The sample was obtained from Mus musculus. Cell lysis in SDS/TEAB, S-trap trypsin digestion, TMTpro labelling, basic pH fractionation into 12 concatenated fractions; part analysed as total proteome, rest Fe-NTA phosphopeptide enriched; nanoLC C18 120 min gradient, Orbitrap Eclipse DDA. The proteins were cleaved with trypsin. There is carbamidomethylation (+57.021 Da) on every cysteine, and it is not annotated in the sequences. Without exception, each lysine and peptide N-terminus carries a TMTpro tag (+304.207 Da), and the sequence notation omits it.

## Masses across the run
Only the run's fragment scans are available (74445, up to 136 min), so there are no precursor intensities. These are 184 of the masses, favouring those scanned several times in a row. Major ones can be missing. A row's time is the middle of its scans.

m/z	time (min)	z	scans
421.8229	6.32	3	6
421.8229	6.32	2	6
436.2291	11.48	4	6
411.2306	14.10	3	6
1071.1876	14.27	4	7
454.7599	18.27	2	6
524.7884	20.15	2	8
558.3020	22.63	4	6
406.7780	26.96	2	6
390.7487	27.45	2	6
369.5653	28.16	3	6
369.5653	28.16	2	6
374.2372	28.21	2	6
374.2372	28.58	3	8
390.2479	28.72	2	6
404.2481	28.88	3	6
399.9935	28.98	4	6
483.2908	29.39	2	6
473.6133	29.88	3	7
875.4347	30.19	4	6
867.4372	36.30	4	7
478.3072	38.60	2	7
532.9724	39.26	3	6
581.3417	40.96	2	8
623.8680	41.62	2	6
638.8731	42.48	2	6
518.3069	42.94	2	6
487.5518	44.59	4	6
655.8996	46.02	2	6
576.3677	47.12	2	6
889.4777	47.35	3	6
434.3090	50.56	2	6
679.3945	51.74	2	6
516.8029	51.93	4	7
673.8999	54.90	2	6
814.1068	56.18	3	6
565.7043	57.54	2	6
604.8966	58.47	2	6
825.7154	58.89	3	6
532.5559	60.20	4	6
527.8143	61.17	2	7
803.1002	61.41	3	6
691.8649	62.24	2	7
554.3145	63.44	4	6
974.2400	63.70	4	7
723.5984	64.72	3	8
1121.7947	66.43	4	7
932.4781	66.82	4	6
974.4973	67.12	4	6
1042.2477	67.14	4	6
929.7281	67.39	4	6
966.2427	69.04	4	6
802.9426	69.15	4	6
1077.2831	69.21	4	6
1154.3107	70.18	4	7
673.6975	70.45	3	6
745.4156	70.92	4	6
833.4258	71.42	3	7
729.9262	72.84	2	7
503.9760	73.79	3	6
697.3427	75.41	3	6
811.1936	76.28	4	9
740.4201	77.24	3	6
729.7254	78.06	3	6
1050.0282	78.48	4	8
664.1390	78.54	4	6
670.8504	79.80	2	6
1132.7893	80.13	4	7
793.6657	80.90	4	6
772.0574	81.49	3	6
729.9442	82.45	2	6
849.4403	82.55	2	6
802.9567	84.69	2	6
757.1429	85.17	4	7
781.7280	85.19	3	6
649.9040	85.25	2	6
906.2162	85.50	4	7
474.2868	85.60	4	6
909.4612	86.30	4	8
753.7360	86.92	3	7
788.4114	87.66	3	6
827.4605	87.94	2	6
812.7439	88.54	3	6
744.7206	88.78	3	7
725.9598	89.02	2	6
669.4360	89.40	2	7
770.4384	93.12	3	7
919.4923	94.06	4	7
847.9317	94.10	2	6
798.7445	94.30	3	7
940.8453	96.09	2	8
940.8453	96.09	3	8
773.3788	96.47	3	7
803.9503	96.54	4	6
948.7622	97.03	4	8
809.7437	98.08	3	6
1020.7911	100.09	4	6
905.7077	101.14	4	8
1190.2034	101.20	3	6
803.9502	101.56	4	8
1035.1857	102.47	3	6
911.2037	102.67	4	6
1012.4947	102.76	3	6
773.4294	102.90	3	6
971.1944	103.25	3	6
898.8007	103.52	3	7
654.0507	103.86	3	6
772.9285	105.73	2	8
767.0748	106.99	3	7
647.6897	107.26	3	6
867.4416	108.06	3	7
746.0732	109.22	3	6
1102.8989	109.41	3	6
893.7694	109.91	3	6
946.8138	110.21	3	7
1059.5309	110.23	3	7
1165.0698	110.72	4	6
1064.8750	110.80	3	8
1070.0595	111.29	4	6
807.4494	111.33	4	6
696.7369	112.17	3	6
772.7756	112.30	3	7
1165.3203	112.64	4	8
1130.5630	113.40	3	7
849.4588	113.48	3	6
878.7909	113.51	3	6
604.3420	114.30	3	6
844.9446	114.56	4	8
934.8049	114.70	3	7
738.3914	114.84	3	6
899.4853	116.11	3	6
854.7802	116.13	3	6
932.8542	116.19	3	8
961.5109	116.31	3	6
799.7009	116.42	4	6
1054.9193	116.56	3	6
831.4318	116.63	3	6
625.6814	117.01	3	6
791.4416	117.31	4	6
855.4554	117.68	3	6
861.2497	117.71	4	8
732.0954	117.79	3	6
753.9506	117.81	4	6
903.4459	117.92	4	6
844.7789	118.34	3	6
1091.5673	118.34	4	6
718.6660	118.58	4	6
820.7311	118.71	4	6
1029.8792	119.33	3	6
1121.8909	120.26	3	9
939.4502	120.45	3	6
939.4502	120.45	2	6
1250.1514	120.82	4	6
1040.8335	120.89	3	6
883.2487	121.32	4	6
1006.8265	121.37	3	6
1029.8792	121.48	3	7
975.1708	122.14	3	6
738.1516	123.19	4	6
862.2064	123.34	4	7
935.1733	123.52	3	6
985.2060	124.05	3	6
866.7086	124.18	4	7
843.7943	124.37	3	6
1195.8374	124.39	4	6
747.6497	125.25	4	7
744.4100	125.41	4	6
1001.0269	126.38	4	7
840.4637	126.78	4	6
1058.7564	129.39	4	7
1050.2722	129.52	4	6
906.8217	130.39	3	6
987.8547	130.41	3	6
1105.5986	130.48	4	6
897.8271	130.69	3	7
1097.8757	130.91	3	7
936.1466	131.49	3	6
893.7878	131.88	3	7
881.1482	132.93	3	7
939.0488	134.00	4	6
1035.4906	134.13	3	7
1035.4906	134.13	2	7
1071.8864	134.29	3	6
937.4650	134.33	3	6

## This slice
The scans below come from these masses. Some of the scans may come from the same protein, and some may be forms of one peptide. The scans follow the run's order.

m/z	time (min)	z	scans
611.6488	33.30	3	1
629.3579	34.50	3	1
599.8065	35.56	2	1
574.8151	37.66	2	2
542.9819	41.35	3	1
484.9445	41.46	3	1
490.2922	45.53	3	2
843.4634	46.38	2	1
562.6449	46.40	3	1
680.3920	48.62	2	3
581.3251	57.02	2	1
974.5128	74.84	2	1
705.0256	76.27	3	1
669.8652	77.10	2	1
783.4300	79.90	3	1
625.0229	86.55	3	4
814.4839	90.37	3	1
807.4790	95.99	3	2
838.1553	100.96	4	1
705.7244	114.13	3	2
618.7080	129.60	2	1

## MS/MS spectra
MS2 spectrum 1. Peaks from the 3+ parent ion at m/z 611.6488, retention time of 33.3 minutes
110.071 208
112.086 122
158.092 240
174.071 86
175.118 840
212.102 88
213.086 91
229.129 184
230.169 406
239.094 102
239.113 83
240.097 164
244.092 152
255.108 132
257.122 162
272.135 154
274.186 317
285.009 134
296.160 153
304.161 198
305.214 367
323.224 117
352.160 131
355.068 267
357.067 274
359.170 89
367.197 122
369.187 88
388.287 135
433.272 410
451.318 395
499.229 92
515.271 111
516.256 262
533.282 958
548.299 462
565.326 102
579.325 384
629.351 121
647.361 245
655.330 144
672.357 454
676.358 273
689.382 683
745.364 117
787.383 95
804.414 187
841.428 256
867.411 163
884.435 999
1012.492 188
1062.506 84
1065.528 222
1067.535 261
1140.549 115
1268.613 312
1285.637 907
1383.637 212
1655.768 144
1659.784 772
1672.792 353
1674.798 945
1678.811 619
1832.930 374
What each peak is: 112.09 R-NH3 immonium, 158.09 y(1)-NH3, 175.12 y(1), 213.09 internal PD, 229.13 internal QQ-CO, 244.09 internal DQ, 257.12 internal QQ, 272.14 y(2)-NH3, 305.21 cleaved tag, 359.17 internal PFN, 369.19 internal PDR, 433.27 b(1), 515.27 y(4)-H2O, 516.26 y(4)-NH3, 533.28 y(4), 548.30 b(2), 672.36 y(5)-NH3, 676.36 b(3), 689.38 y(5), 787.38 b(4)-NH3, 804.41 b(4), 884.44 y(7)-NH3, 1012.49 b(6)-NH3, 1140.55 y(9)-NH3, 1268.61 y(10)-NH3, 1285.64 y(10), 1383.64 y(11)-NH3, 1832.93 precursor
Match: QDQQQPDRPFNR (firm, 99%)
Protein: PHD finger protein 3 (Phf3, B2RQG2)

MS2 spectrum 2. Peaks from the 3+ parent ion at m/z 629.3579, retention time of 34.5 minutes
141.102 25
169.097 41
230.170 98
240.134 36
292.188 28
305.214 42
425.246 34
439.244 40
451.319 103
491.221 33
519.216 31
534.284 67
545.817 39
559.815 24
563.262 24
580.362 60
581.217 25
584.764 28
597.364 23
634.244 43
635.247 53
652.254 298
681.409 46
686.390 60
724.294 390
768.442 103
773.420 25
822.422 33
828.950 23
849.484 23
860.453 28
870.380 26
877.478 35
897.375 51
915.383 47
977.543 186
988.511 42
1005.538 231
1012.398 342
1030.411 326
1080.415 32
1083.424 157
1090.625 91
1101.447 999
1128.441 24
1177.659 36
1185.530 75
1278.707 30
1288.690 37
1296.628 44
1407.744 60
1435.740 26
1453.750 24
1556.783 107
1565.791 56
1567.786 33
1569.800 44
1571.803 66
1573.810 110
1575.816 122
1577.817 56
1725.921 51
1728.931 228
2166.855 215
What each peak is: 305.21 cleaved tag, 439.24 b(5)^2+, 451.32 y(1), 559.82 b(7)^2+, 580.36 y(2), 681.41 y(3), 686.39 b(3)-NH3, 768.44 y(4), 773.42 b(4)-NH3, 849.48 a(5), 860.45 b(5)-NH3, 877.48 b(5), 977.54 a(6), 988.51 b(6)-NH3, 1005.54 b(6), 1288.69 b(9)-H2O, 1407.74 y(10)-H2O, 1435.74 b(10)
Match: RNQSSQISTEK (firm, 99%)
Protein: Rho-associated protein kinase 2 (Rock2, P70336)

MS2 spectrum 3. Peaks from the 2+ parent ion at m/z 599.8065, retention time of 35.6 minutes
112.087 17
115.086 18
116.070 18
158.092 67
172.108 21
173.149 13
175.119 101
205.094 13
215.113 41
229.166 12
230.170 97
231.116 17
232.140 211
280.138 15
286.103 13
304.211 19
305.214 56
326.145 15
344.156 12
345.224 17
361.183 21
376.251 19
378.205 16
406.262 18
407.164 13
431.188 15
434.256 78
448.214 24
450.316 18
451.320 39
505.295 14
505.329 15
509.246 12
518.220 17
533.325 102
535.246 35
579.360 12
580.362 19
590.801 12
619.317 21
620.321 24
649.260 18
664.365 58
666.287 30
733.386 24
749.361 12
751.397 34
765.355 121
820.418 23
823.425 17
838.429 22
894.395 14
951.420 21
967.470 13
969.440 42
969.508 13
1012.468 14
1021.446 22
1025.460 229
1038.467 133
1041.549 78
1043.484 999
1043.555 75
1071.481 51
What each peak is: 112.09 R-NH3 immonium, 158.09 y(1)-NH3, 175.12 y(1), 215.11 y(2)-NH3, 232.14 y(2), 305.21 cleaved tag, 344.16 y(3)-NH3, 361.18 y(3), 406.26 a(1), 431.19 y(4)-NH3, 434.26 b(1), 448.21 y(4), 505.33 a(2), 518.22 y(5)-NH3, 533.33 b(2), 535.25 y(5), 590.80 precursor-H2O^2+, 649.26 y(6)-NH3, 664.37 b(3), 666.29 y(6), 733.39 b(4)-H2O, 751.40 b(4), 765.36 y(7), 820.42 b(5)-H2O, 838.43 b(5), 967.47 b(6)
Match: EVMSSEGR (firm, 99%)
Protein: Ras-related protein Rap-2c (Rap2c, Q8BU31)

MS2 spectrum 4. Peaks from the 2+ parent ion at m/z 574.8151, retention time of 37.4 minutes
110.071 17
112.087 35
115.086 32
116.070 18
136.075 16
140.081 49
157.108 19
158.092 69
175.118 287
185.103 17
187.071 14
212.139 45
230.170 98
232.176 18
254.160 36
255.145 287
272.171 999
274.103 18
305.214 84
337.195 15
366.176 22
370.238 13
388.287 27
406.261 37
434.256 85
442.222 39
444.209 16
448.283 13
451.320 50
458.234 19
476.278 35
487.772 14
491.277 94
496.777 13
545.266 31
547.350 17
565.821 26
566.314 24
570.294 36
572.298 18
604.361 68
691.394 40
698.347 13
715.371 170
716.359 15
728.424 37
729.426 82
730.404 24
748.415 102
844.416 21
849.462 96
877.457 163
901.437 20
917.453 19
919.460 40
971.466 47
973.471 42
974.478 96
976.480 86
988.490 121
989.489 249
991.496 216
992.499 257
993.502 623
What each peak is: 112.09 R-NH3 immonium, 157.11 y(1)-H2O, 158.09 y(1)-NH3, 175.12 y(1), 187.07 internal GE, 254.16 y(2)-H2O, 255.15 y(2)-NH3, 272.17 y(2), 274.10 internal SGE, 305.21 cleaved tag, 406.26 a(1), 434.26 b(1), 458.23 y(4), 491.28 b(2), 545.27 y(5), 604.36 b(3), 691.39 b(4), 698.35 y(7)-NH3, 715.37 y(7), 730.40 b(5)-H2O, 748.42 b(5), 849.46 a(6), 877.46 b(6)
Match: EGLSGEPR (firm, 99%)
Protein: MKI67 FHA domain-interacting nucleolar phosphoprotein (Nifk, Q91VE6)

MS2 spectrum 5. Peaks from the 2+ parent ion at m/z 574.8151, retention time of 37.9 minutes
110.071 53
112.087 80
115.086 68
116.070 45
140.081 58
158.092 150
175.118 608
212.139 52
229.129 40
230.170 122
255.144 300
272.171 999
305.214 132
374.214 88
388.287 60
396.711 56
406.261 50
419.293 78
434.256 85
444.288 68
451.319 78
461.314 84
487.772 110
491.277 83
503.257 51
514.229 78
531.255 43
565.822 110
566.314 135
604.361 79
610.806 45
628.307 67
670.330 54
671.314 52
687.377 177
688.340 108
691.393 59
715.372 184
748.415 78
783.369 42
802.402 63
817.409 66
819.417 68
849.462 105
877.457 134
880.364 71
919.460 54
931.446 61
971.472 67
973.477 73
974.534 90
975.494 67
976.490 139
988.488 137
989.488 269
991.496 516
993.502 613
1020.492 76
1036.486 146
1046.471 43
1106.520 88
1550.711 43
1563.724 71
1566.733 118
Same precursor as scan 4. Recurring here: scan 4's b(2), b(3), b(4), b(5), b(6), y(1), y(2) and y(7).
What each peak is: 112.09 R-NH3 immonium, 158.09 y(1)-NH3, 175.12 y(1), 255.14 y(2)-NH3, 272.17 y(2), 305.21 cleaved tag, 406.26 a(1), 434.26 b(1), 491.28 b(2), 604.36 b(3), 691.39 b(4), 715.37 y(7), 748.42 b(5), 849.46 a(6), 877.46 b(6)
Match: EGLSGEPR (firm, 99%)
Protein: MKI67 FHA domain-interacting nucleolar phosphoprotein (Nifk, Q91VE6)

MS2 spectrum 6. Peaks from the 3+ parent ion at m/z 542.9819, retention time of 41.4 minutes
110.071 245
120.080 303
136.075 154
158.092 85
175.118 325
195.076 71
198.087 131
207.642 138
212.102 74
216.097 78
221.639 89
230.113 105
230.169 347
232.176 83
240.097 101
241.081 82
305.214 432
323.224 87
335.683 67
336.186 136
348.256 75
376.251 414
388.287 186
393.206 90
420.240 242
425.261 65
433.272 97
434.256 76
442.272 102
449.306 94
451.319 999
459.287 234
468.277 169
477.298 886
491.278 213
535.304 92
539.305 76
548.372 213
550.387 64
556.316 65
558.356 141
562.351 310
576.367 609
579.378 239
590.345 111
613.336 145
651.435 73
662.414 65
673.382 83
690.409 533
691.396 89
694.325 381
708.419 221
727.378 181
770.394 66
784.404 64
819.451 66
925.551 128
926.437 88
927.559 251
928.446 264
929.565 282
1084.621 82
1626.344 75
What each peak is: 198.09 internal NT-H2O, 212.10 internal TQ-H2O, 216.10 internal NT, 230.11 internal TQ, 305.21 cleaved tag, 348.26 a(1), 376.25 b(1), 449.31 a(2), 451.32 y(1), 459.29 b(2)-H2O, 477.30 b(2), 548.37 a(3), 558.36 b(3)-H2O, 562.35 y(2)-NH3, 576.37 b(3), 579.38 y(2), 662.41 a(4), 673.38 b(4)-NH3, 690.41 b(4), 691.40 y(3)-NH3, 708.42 y(3), 819.45 y(4)-NH3
Match: ATVNTQEQK (firm, 99%)
Protein: Dual specificity mitogen-activated protein kinase kinase 3 (Map2k3, O09110)
Further peaks fit a co-eluting peptide: HGGGGGGFGGGGFGSR/3 at m/z 542.27, with 175.12 y(1), 556.32 b(3), 613.34 b(4), 694.33 y(8), 727.38 b(6), 784.40 b(7)

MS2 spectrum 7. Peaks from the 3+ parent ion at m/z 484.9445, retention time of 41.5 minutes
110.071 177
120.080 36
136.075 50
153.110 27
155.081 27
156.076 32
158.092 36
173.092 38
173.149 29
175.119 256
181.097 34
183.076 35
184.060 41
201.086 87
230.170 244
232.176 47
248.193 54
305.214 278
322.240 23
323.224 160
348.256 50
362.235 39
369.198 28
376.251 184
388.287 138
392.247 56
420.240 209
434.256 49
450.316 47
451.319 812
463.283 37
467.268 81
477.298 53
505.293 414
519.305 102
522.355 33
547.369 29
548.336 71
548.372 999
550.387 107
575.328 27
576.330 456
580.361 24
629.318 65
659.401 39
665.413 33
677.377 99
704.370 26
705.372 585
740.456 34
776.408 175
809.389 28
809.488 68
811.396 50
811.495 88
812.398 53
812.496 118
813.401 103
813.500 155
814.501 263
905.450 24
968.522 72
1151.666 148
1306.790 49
What each peak is: 173.09 internal EA-CO, 183.08 internal EA-H2O, 201.09 internal EA, 305.21 cleaved tag, 348.26 a(1), 376.25 b(1), 451.32 y(1), 477.30 a(2), 505.29 b(2), 548.34 a(3), 548.37 y(2), 576.33 b(3), 659.40 y(3)-H2O, 677.38 a(4), 705.37 b(4), 776.41 b(5), 905.45 b(6)
Match: AEAEAEPK (firm, 99%)
Protein: Dual specificity protein phosphatase (Dusp9, Q7TNL7)

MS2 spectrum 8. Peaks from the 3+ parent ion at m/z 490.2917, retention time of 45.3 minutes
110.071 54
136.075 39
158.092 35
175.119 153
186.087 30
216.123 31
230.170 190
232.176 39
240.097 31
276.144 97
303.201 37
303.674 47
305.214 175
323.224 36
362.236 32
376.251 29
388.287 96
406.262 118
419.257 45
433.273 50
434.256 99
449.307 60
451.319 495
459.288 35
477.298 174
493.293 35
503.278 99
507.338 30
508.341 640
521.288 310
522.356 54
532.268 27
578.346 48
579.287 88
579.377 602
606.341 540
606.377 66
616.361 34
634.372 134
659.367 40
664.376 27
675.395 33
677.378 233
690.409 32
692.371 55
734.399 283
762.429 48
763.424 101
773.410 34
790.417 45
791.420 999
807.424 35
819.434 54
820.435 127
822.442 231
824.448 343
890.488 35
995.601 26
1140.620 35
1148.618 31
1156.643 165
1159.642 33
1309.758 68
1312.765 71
What each peak is: 186.09 internal AGG, 305.21 cleaved tag, 406.26 b(1), 449.31 a(2), 451.32 y(1), 459.29 b(2)-H2O, 477.30 b(2), 508.34 y(2), 578.35 a(3), 579.38 y(3), 606.34 b(3), 659.37 b(4)-H2O, 677.38 b(4), 734.40 b(5), 763.42 a(6), 773.41 b(6)-H2O, 791.42 b(6), 890.49 b(7)
Match: TAEAGGVAGK (firm, 99%)
Protein: Poly [ADP-ribose] polymerase 1 (Parp1, P11103)

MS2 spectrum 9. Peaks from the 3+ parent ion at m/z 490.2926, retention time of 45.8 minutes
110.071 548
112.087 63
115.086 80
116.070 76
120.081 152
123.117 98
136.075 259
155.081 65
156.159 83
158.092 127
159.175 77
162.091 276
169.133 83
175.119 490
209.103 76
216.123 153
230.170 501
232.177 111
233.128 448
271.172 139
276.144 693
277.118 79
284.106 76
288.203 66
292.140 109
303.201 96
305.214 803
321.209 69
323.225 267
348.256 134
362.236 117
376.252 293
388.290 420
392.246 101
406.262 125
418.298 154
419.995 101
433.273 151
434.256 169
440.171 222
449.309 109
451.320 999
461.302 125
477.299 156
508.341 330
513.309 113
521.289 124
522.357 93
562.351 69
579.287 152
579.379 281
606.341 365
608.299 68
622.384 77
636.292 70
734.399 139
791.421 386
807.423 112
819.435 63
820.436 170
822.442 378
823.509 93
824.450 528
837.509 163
The same precursor as scan 8. The peaks in common include that scan's b(1), b(2), b(3), b(5), b(6), y(1), y(2) and y(3).
What each peak is: 305.21 cleaved tag, 406.26 b(1), 449.31 a(2), 451.32 y(1), 477.30 b(2), 508.34 y(2), 562.35 y(3)-NH3, 579.38 y(3), 606.34 b(3), 734.40 b(5), 791.42 b(6)
Match: TAEAGGVAGK (firm, 99%)
Protein: Poly [ADP-ribose] polymerase 1 (Parp1, P11103)

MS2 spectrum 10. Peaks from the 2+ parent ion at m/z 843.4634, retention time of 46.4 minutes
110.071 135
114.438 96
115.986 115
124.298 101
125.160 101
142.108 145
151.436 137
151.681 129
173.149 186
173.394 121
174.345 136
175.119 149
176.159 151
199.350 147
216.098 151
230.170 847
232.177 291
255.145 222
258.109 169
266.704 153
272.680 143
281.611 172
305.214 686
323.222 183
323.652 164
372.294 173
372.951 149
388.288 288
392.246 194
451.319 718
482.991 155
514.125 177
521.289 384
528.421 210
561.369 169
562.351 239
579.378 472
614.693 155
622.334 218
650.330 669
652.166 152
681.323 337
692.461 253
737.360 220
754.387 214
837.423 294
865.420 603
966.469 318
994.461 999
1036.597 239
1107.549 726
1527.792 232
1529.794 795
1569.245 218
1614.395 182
What each peak is: 305.21 cleaved tag, 392.25 b(1), 451.32 y(1), 521.29 b(2), 561.37 y(2)-H2O, 562.35 y(2)-NH3, 579.38 y(2), 622.33 a(3), 650.33 b(3), 692.46 y(3), 737.36 b(4), 837.42 a(5), 865.42 b(5), 966.47 a(6), 994.46 b(6), 1036.60 y(6), 1107.55 b(7)
Match: SEESQEIQK (firm, 99%)
Protein: Rho-associated protein kinase 2 (Rock2, P70336)

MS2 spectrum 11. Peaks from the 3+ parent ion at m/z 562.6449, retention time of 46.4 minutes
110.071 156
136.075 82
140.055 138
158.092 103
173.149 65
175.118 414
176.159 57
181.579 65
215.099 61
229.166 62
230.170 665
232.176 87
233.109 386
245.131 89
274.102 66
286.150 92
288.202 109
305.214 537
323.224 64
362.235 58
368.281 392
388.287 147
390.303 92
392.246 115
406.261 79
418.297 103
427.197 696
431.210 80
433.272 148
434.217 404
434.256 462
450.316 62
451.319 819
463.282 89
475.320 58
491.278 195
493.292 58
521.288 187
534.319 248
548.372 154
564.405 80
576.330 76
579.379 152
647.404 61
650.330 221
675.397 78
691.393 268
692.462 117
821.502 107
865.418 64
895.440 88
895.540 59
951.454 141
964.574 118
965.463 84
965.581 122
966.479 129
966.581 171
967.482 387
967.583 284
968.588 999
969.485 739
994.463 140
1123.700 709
Same neutral mass as scan 10, at another charge and at about the same time. Shared peaks include scan 10's b(1), b(2), b(3), b(5), b(6), y(1), y(2) and y(3).
What each peak is: 305.21 cleaved tag, 392.25 b(1), 451.32 y(1), 493.29 a(2), 521.29 b(2), 579.38 y(2), 650.33 b(3), 692.46 y(3), 821.50 y(4), 865.42 b(5), 994.46 b(6)
Match: SEESQEIQK (good, 90%)
Protein: Rho-associated protein kinase 2 (Rock2, P70336)

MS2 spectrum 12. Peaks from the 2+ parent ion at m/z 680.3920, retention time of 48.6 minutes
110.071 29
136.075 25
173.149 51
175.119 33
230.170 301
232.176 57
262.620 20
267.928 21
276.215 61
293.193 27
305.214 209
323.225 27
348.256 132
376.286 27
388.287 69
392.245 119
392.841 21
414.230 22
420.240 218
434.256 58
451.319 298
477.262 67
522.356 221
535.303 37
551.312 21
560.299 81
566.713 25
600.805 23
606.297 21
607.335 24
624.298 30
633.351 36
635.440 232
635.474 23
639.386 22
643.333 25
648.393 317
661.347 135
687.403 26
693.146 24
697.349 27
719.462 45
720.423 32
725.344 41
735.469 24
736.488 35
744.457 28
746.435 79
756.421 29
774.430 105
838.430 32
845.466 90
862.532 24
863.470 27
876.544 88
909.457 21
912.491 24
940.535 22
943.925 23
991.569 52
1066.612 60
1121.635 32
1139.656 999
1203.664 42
What each peak is: 305.21 cleaved tag, 392.25 a(1), 420.24 b(1), 451.32 y(1), 477.26 b(2), 522.36 y(2), 560.30 b(3)-CH4SO, 624.30 b(3), 635.44 y(3), 648.39 precursor-CH4SO^2+, 661.35 b(4)-CH4SO, 697.35 a(4), 719.46 y(4)-NH3, 725.34 b(4), 736.49 y(4), 774.43 b(5)-CH4SO, 838.43 b(5), 845.47 b(6)-CH4SO, 876.54 y(6)-CH4SO, 909.46 b(6), 940.54 y(6)
Match: DGM[Oxidation]TIAK (firm, 99%)
Protein: Aldehyde dehydrogenase, mitochondrial (Aldh2, P47738)

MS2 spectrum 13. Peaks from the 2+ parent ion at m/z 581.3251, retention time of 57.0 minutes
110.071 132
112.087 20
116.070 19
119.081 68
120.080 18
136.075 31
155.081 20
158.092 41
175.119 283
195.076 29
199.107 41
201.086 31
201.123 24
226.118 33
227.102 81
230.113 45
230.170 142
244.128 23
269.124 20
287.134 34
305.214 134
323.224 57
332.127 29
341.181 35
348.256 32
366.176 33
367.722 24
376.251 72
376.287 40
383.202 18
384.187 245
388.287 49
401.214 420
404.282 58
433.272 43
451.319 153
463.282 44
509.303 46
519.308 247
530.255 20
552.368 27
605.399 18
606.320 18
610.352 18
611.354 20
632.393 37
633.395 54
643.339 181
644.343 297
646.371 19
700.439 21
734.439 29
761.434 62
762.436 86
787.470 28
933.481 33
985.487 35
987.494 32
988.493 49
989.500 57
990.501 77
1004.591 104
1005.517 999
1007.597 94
What each peak is: 112.09 R-NH3 immonium, 158.09 y(1)-NH3, 175.12 y(1), 287.13 y(2)-NH3, 305.21 cleaved tag, 376.29 a(1), 383.20 y(3)-H2O, 384.19 y(3)-NH3, 401.21 y(3), 404.28 b(1), 519.31 b(2), 530.26 y(4), 632.39 b(3), 643.34 y(5), 761.43 b(4)
Match: VDLEPER (firm, 98%)
Protein: Ras-related protein Rap-2c (Rap2c, Q8BU31)

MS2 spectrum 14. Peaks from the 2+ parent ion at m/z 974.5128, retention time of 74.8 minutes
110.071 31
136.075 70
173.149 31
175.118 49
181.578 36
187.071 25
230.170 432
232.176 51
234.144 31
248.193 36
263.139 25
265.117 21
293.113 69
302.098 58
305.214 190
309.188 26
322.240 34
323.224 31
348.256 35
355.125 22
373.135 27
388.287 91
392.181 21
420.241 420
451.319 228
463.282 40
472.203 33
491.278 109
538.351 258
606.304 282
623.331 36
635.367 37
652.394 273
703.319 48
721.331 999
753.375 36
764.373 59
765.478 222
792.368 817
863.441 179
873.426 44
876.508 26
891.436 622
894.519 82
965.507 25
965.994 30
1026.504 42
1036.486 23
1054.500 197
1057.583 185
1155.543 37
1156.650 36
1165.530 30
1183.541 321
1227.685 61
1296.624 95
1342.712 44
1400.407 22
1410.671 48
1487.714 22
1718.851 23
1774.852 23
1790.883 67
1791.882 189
What each peak is: 136.08 Y immonium, 187.07 internal AD, 263.14 internal VY, 265.12 internal YE-CO, 293.11 internal YE, 302.10 internal ADD, 305.21 cleaved tag, 373.14 internal ADDA, 392.18 internal VYE, 420.24 b(1), 451.32 y(1), 463.28 a(2), 491.28 b(2), 538.35 y(2), 606.30 b(3), 635.37 y(3)-NH3, 652.39 y(3), 703.32 b(4)-H2O, 721.33 b(4), 764.37 a(5), 765.48 y(4), 792.37 b(5), 863.44 a(6), 873.43 b(6)-H2O, 876.51 y(5)-H2O, 891.44 b(6), 894.52 y(5), 965.51 precursor-H2O^2+, 965.99 precursor-NH3^2+, 1026.50 a(7), 1036.49 b(7)-H2O, 1054.50 b(7), 1057.58 y(6), 1155.54 a(8), 1156.65 y(7), 1165.53 b(8)-H2O, 1183.54 b(8), 1227.69 y(8), 1296.62 b(9), 1342.71 y(9), 1410.67 b(10)
Match: DADDAVYELNSK (firm, 99%)
Protein: Serine/arginine-rich splicing factor 6 (Srsf6, Q3TWW8)

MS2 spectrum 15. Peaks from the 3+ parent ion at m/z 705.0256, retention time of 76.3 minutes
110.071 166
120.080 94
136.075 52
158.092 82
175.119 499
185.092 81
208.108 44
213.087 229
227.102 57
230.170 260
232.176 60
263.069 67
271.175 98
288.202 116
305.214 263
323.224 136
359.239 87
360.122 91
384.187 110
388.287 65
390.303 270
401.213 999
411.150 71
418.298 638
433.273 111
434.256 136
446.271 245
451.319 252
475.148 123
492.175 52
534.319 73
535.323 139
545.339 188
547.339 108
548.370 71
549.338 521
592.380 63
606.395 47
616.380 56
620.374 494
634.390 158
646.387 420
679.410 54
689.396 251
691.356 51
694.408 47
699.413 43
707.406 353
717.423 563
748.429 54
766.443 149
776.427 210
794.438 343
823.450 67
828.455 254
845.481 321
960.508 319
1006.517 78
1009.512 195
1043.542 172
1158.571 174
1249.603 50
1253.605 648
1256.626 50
What each peak is: 158.09 y(1)-NH3, 175.12 y(1), 185.09 internal SP, 213.09 internal PD, 263.07 internal DM[Oxidation], 271.18 y(2)-NH3, 288.20 y(2), 305.21 cleaved tag, 359.24 y(3), 360.12 internal PDM[Oxidation], 390.30 a(1), 418.30 b(1), 446.27 y(4), 475.15 internal PDM[Oxidation]D, 545.34 y(5), 549.34 b(2), 592.38 a(3), 620.37 b(3), 646.39 y(6), 679.41 a(4), 689.40 b(4)-H2O, 699.41 y(7)-H2O, 707.41 b(4), 717.42 y(7), 766.44 a(5), 776.43 b(5)-H2O, 794.44 b(5), 828.46 y(8)-NH3, 845.48 y(8), 960.51 y(9), 1006.52 b(7), 1043.54 y(10)-CH4SO, 1158.57 y(11)-CH4SO
Match: IMASSPDM[Oxidation]DQATVSALR (firm, 99%)
Protein: Pyrroline-5-carboxylate reductase 1, mitochondrial (Pycr1, Q922W5)
Further peaks fit a co-eluting peptide: ELFEADPER/2 at m/z 705.36, with 401.21 y(3), 547.34 b(2), 694.41 b(3), 823.45 b(4), 1009.51 b(6)

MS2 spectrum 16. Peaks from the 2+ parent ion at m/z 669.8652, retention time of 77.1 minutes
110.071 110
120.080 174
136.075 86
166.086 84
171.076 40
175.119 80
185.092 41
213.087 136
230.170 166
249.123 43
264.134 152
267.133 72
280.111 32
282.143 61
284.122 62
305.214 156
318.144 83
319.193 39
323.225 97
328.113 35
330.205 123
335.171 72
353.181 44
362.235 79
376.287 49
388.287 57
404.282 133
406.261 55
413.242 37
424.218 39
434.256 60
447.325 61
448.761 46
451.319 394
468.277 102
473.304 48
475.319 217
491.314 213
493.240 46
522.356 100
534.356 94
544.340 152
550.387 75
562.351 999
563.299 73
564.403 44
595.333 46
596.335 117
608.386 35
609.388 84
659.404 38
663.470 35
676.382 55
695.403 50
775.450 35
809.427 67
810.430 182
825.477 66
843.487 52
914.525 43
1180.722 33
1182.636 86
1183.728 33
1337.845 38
What each peak is: 120.08 F immonium, 166.09 y(1), 249.12 y(2)-H2O, 264.13 internal PPS-H2O, 267.13 y(2), 282.14 internal PPS, 305.21 cleaved tag, 353.18 internal SAPP, 376.29 a(1), 404.28 b(1), 424.22 internal PPSAA, 473.30 b(2)-H2O, 491.31 b(2), 534.36 a(3), 544.34 b(3)-H2O, 562.35 b(3), 659.40 b(4), 825.48 b(6)-H2O, 843.49 b(6), 914.53 b(7)
Match: VSAPPSAASTF (firm, 99%)
Protein: Synaptopodin (Synpo, Q8CC35)

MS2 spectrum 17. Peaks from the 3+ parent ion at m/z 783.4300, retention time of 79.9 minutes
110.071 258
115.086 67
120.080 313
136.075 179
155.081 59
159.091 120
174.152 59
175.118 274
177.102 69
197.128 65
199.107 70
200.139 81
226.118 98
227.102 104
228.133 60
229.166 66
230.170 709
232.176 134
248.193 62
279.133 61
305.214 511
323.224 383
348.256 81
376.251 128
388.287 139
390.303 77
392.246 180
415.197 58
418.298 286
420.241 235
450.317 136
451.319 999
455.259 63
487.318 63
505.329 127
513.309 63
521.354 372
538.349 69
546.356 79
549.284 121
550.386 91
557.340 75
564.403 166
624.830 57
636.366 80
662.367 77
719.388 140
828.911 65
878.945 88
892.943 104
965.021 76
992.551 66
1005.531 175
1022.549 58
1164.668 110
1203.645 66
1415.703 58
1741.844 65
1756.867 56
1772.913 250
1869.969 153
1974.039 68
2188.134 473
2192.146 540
What each peak is: 120.08 F immonium, 136.08 Y immonium, 305.21 cleaved tag, 392.25 a(1), 420.24 b(1), 451.32 y(1), 549.28 b(2), 564.40 y(2), 624.83 b(8)^2+, 662.37 b(3), 719.39 b(4), 828.91 b(12)^2+, 892.94 b(13)^2+, 965.02 y(14)^2+, 1005.53 b(6)-NH3, 1022.55 b(6)
Match: DELGFRPEYSASQLK (firm, 99%)
Protein: Poly [ADP-ribose] polymerase 1 (Parp1, P11103)

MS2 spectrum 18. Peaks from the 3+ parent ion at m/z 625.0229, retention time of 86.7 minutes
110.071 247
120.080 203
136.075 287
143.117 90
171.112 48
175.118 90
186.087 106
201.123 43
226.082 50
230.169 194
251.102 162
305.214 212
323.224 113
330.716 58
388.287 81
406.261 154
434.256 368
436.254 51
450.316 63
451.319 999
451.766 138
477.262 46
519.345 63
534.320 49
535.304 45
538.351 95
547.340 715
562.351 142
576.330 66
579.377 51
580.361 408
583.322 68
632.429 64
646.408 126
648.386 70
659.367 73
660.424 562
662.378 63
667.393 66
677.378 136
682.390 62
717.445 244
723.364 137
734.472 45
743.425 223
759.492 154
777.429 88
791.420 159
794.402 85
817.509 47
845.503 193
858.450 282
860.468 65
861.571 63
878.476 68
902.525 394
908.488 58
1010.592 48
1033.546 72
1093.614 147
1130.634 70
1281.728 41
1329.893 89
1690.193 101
What each peak is: 136.08 Y immonium, 143.12 internal LG-CO, 171.11 internal LG, 186.09 internal GQ, 305.21 cleaved tag, 406.26 a(1), 434.26 b(1), 451.32 y(1), 477.26 y(5)-H2O^2+, 519.35 a(2), 547.34 b(2), 562.35 y(2)-H2O, 580.36 y(2), 632.43 a(3), 660.42 b(3), 717.45 b(4), 743.43 y(3), 817.51 a(5), 845.50 b(5), 858.45 y(4), 902.53 b(6), 1130.63 b(8)
Match: ELLGQGIDYEK (firm, 99%)
Protein: COMM domain-containing protein 4 (Commd4, Q9CQ02)

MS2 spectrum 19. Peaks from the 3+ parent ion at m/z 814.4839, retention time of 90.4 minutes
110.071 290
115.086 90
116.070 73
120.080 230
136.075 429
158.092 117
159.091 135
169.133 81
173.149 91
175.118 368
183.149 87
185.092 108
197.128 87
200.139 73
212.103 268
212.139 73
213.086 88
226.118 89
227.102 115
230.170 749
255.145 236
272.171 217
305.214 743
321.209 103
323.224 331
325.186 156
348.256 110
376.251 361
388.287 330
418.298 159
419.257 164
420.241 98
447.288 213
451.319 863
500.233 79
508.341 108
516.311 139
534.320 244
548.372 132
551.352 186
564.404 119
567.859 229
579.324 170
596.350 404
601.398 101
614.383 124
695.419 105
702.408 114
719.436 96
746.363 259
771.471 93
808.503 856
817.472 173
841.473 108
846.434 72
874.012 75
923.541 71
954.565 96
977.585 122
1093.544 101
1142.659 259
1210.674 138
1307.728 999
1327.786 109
What each peak is: 158.09 y(1)-NH3, 175.12 y(1), 255.15 y(2)-NH3, 272.17 y(2), 305.21 cleaved tag, 325.19 internal PNL, 348.26 a(1), 376.25 b(1), 447.29 b(2), 500.23 internal PSSLD, 516.31 b(3)-H2O, 534.32 b(3), 567.86 b(6)^2+, 579.32 y(5)-NH3, 596.35 y(5), 601.40 internal PAK, 695.42 y(6), 702.41 b(5), 808.50 y(7), 817.47 b(11)^2+, 874.01 b(12)^2+, 954.57 y(15)^2+, 1210.67 y(11), 1307.73 y(12)
Match: AASPAKPSSLDLVPNLPR (firm, 99%)
Protein: Synaptopodin (Synpo, Q8CC35)

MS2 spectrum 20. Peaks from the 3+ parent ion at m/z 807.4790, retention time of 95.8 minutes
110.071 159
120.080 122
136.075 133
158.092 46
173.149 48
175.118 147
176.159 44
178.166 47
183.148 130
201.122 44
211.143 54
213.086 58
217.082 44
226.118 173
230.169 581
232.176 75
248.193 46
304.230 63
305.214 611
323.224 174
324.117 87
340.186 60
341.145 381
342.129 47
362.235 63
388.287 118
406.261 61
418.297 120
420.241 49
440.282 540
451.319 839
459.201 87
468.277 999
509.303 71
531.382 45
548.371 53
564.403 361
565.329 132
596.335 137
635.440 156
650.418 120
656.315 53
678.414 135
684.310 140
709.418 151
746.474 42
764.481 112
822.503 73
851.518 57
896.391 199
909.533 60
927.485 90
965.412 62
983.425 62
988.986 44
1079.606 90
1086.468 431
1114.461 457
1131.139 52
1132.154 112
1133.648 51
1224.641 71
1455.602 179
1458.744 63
What each peak is: 120.08 F immonium, 305.21 cleaved tag, 362.24 b(1), 451.32 y(1), 509.30 b(2), 564.40 y(2), 596.34 b(3), 635.44 y(3), 709.42 b(4), 746.47 y(4)-H2O, 764.48 y(4), 822.50 b(5), 909.53 b(6), 1224.64 b(9)
Match: GFSLLSAEDKEALK (firm, 99%)
Protein: Poly [ADP-ribose] polymerase 1 (Parp1, P11103)

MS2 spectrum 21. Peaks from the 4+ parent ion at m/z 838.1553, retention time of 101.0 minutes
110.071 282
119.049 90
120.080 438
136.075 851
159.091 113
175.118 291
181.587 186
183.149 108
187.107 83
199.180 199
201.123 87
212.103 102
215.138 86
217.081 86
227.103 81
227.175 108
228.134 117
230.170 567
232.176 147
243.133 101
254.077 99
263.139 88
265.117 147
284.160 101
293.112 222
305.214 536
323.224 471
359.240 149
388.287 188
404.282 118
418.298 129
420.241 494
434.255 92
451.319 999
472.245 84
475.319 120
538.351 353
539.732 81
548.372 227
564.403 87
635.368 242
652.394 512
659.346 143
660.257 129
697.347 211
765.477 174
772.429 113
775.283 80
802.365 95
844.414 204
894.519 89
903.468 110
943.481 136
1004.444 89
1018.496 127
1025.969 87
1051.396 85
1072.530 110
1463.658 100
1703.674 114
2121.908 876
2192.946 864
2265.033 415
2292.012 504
Compared with scan 14, the neutral mass is about 1401.58 Da heavier. Recurring here: scan 14's y(1), y(2), y(3), y(4) and y(5).
What each peak is: 120.08 F immonium, 136.08 Y immonium, 305.21 cleaved tag, 420.24 b(1), 451.32 y(1), 538.35 y(2), 635.37 y(3)-NH3, 652.39 y(3), 697.35 b(4), 765.48 y(4), 844.41 b(5), 894.52 y(5), 943.48 b(6), 1004.44 b(15)^2+, 1072.53 b(7), 1463.66 b(10)
Match: N[Deamidated]GYGFVEFEDSRDADDAVYELNSK (firm, 99%)
Protein: Serine/arginine-rich splicing factor 6 (Srsf6, Q3TWW8)

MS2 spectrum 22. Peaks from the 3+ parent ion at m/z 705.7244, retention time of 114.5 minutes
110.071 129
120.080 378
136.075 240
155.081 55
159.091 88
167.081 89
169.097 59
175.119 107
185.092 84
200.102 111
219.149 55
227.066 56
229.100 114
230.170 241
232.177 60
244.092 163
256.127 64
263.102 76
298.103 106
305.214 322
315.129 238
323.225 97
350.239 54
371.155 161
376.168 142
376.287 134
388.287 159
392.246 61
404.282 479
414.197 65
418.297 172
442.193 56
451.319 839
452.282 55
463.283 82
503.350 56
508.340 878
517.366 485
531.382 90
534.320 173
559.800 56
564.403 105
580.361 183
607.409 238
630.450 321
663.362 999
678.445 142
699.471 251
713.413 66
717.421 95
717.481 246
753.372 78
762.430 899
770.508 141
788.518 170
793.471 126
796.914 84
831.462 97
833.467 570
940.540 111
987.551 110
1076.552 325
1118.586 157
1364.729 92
What each peak is: 120.08 F immonium, 200.10 internal AQ, 244.09 internal QD, 263.10 internal FD, 305.21 cleaved tag, 315.13 internal AQD, 392.25 b(1), 414.20 internal VAQD, 451.32 y(1), 463.28 b(2), 508.34 y(2), 534.32 b(3), 607.41 y(3), 663.36 b(4), 678.45 y(4), 762.43 b(5), 793.47 y(5), 833.47 b(6), 940.54 y(6), 1076.55 b(8)
Match: SAAEVAQDVFDAVGK (firm, 99%)
Protein: Dehydrogenase/reductase SDR family member 7B (Dhrs7b, Q99J47)

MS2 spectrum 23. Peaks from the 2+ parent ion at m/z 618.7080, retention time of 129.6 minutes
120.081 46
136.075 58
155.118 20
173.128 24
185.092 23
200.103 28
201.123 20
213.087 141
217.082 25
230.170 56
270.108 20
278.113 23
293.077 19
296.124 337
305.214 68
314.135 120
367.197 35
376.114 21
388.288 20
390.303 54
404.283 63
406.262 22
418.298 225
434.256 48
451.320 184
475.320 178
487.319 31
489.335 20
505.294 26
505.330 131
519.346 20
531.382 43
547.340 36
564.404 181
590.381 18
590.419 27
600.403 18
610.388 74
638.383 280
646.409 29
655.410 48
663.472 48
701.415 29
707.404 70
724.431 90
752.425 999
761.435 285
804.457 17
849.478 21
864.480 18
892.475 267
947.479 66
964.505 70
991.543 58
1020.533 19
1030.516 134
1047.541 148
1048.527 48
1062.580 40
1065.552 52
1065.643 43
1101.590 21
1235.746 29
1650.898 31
What each peak is: -
Match: no reliable match

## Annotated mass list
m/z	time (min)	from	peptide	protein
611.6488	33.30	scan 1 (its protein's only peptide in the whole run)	QDQQQPDRPFNR	Phf3 (rests on one peptide)
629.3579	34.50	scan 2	RNQSSQISTEK	Rock2
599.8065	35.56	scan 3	EVMSSEGR	Rap2c
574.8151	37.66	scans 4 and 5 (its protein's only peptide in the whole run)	EGLSGEPR	Nifk (rests on one peptide)
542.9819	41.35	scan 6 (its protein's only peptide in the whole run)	ATVNTQEQK	Map2k3 (rests on one peptide)
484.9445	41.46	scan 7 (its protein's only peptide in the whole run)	AEAEAEPK	Dusp9 (rests on one peptide)
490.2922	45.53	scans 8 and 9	TAEAGGVAGK	Parp1
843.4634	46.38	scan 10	SEESQEIQK	Rock2
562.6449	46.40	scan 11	SEESQEIQK	Rock2
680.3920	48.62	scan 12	DGM[Oxidation]TIAK	Aldh2
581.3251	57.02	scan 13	VDLEPER	Rap2c
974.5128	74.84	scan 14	DADDAVYELNSK	Srsf6
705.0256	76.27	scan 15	IMASSPDM[Oxidation]DQATVSALR	Pycr1
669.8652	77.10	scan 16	VSAPPSAASTF	Synpo
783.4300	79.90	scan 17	DELGFRPEYSASQLK	Parp1
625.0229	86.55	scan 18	ELLGQGIDYEK	Commd4
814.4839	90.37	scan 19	AASPAKPSSLDLVPNLPR	Synpo
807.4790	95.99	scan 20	GFSLLSAEDKEALK	Parp1
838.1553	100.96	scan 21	N[Deamidated]GYGFVEFEDSRDADDAVYELNSK	Srsf6
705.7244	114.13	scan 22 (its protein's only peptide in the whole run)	SAAEVAQDVFDAVGK	Dhrs7b (rests on one peptide)
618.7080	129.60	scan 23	unknown	-

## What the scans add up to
- Scans 2, 10 and 11: 2 peptides of Rho-associated protein kinase 2 (Rock2, P70336). These scans cover residues 439-447 and 546-556 of its 1388 residues.
- Scans 3 and 13: 2 peptides of Ras-related protein Rap-2c (Rap2c, Q8BU31). These scans cover residues 118-132 of its 183 residues.
- Scans 8, 9, 17 and 20: 3 peptides of Poly [ADP-ribose] polymerase 1 (Parp1, P11103). These scans cover residues 88-97 and 168-196 of its 1013 residues.
- Scans 14 and 21: 2 peptides of Serine/arginine-rich splicing factor 6 (Srsf6, Q3TWW8). These scans cover residues 35-58 of its 339 residues.
- Scans 16 and 19: 2 peptides of Synaptopodin (Synpo, Q8CC35). These scans cover residues 392-402 and 831-848 of its 929 residues.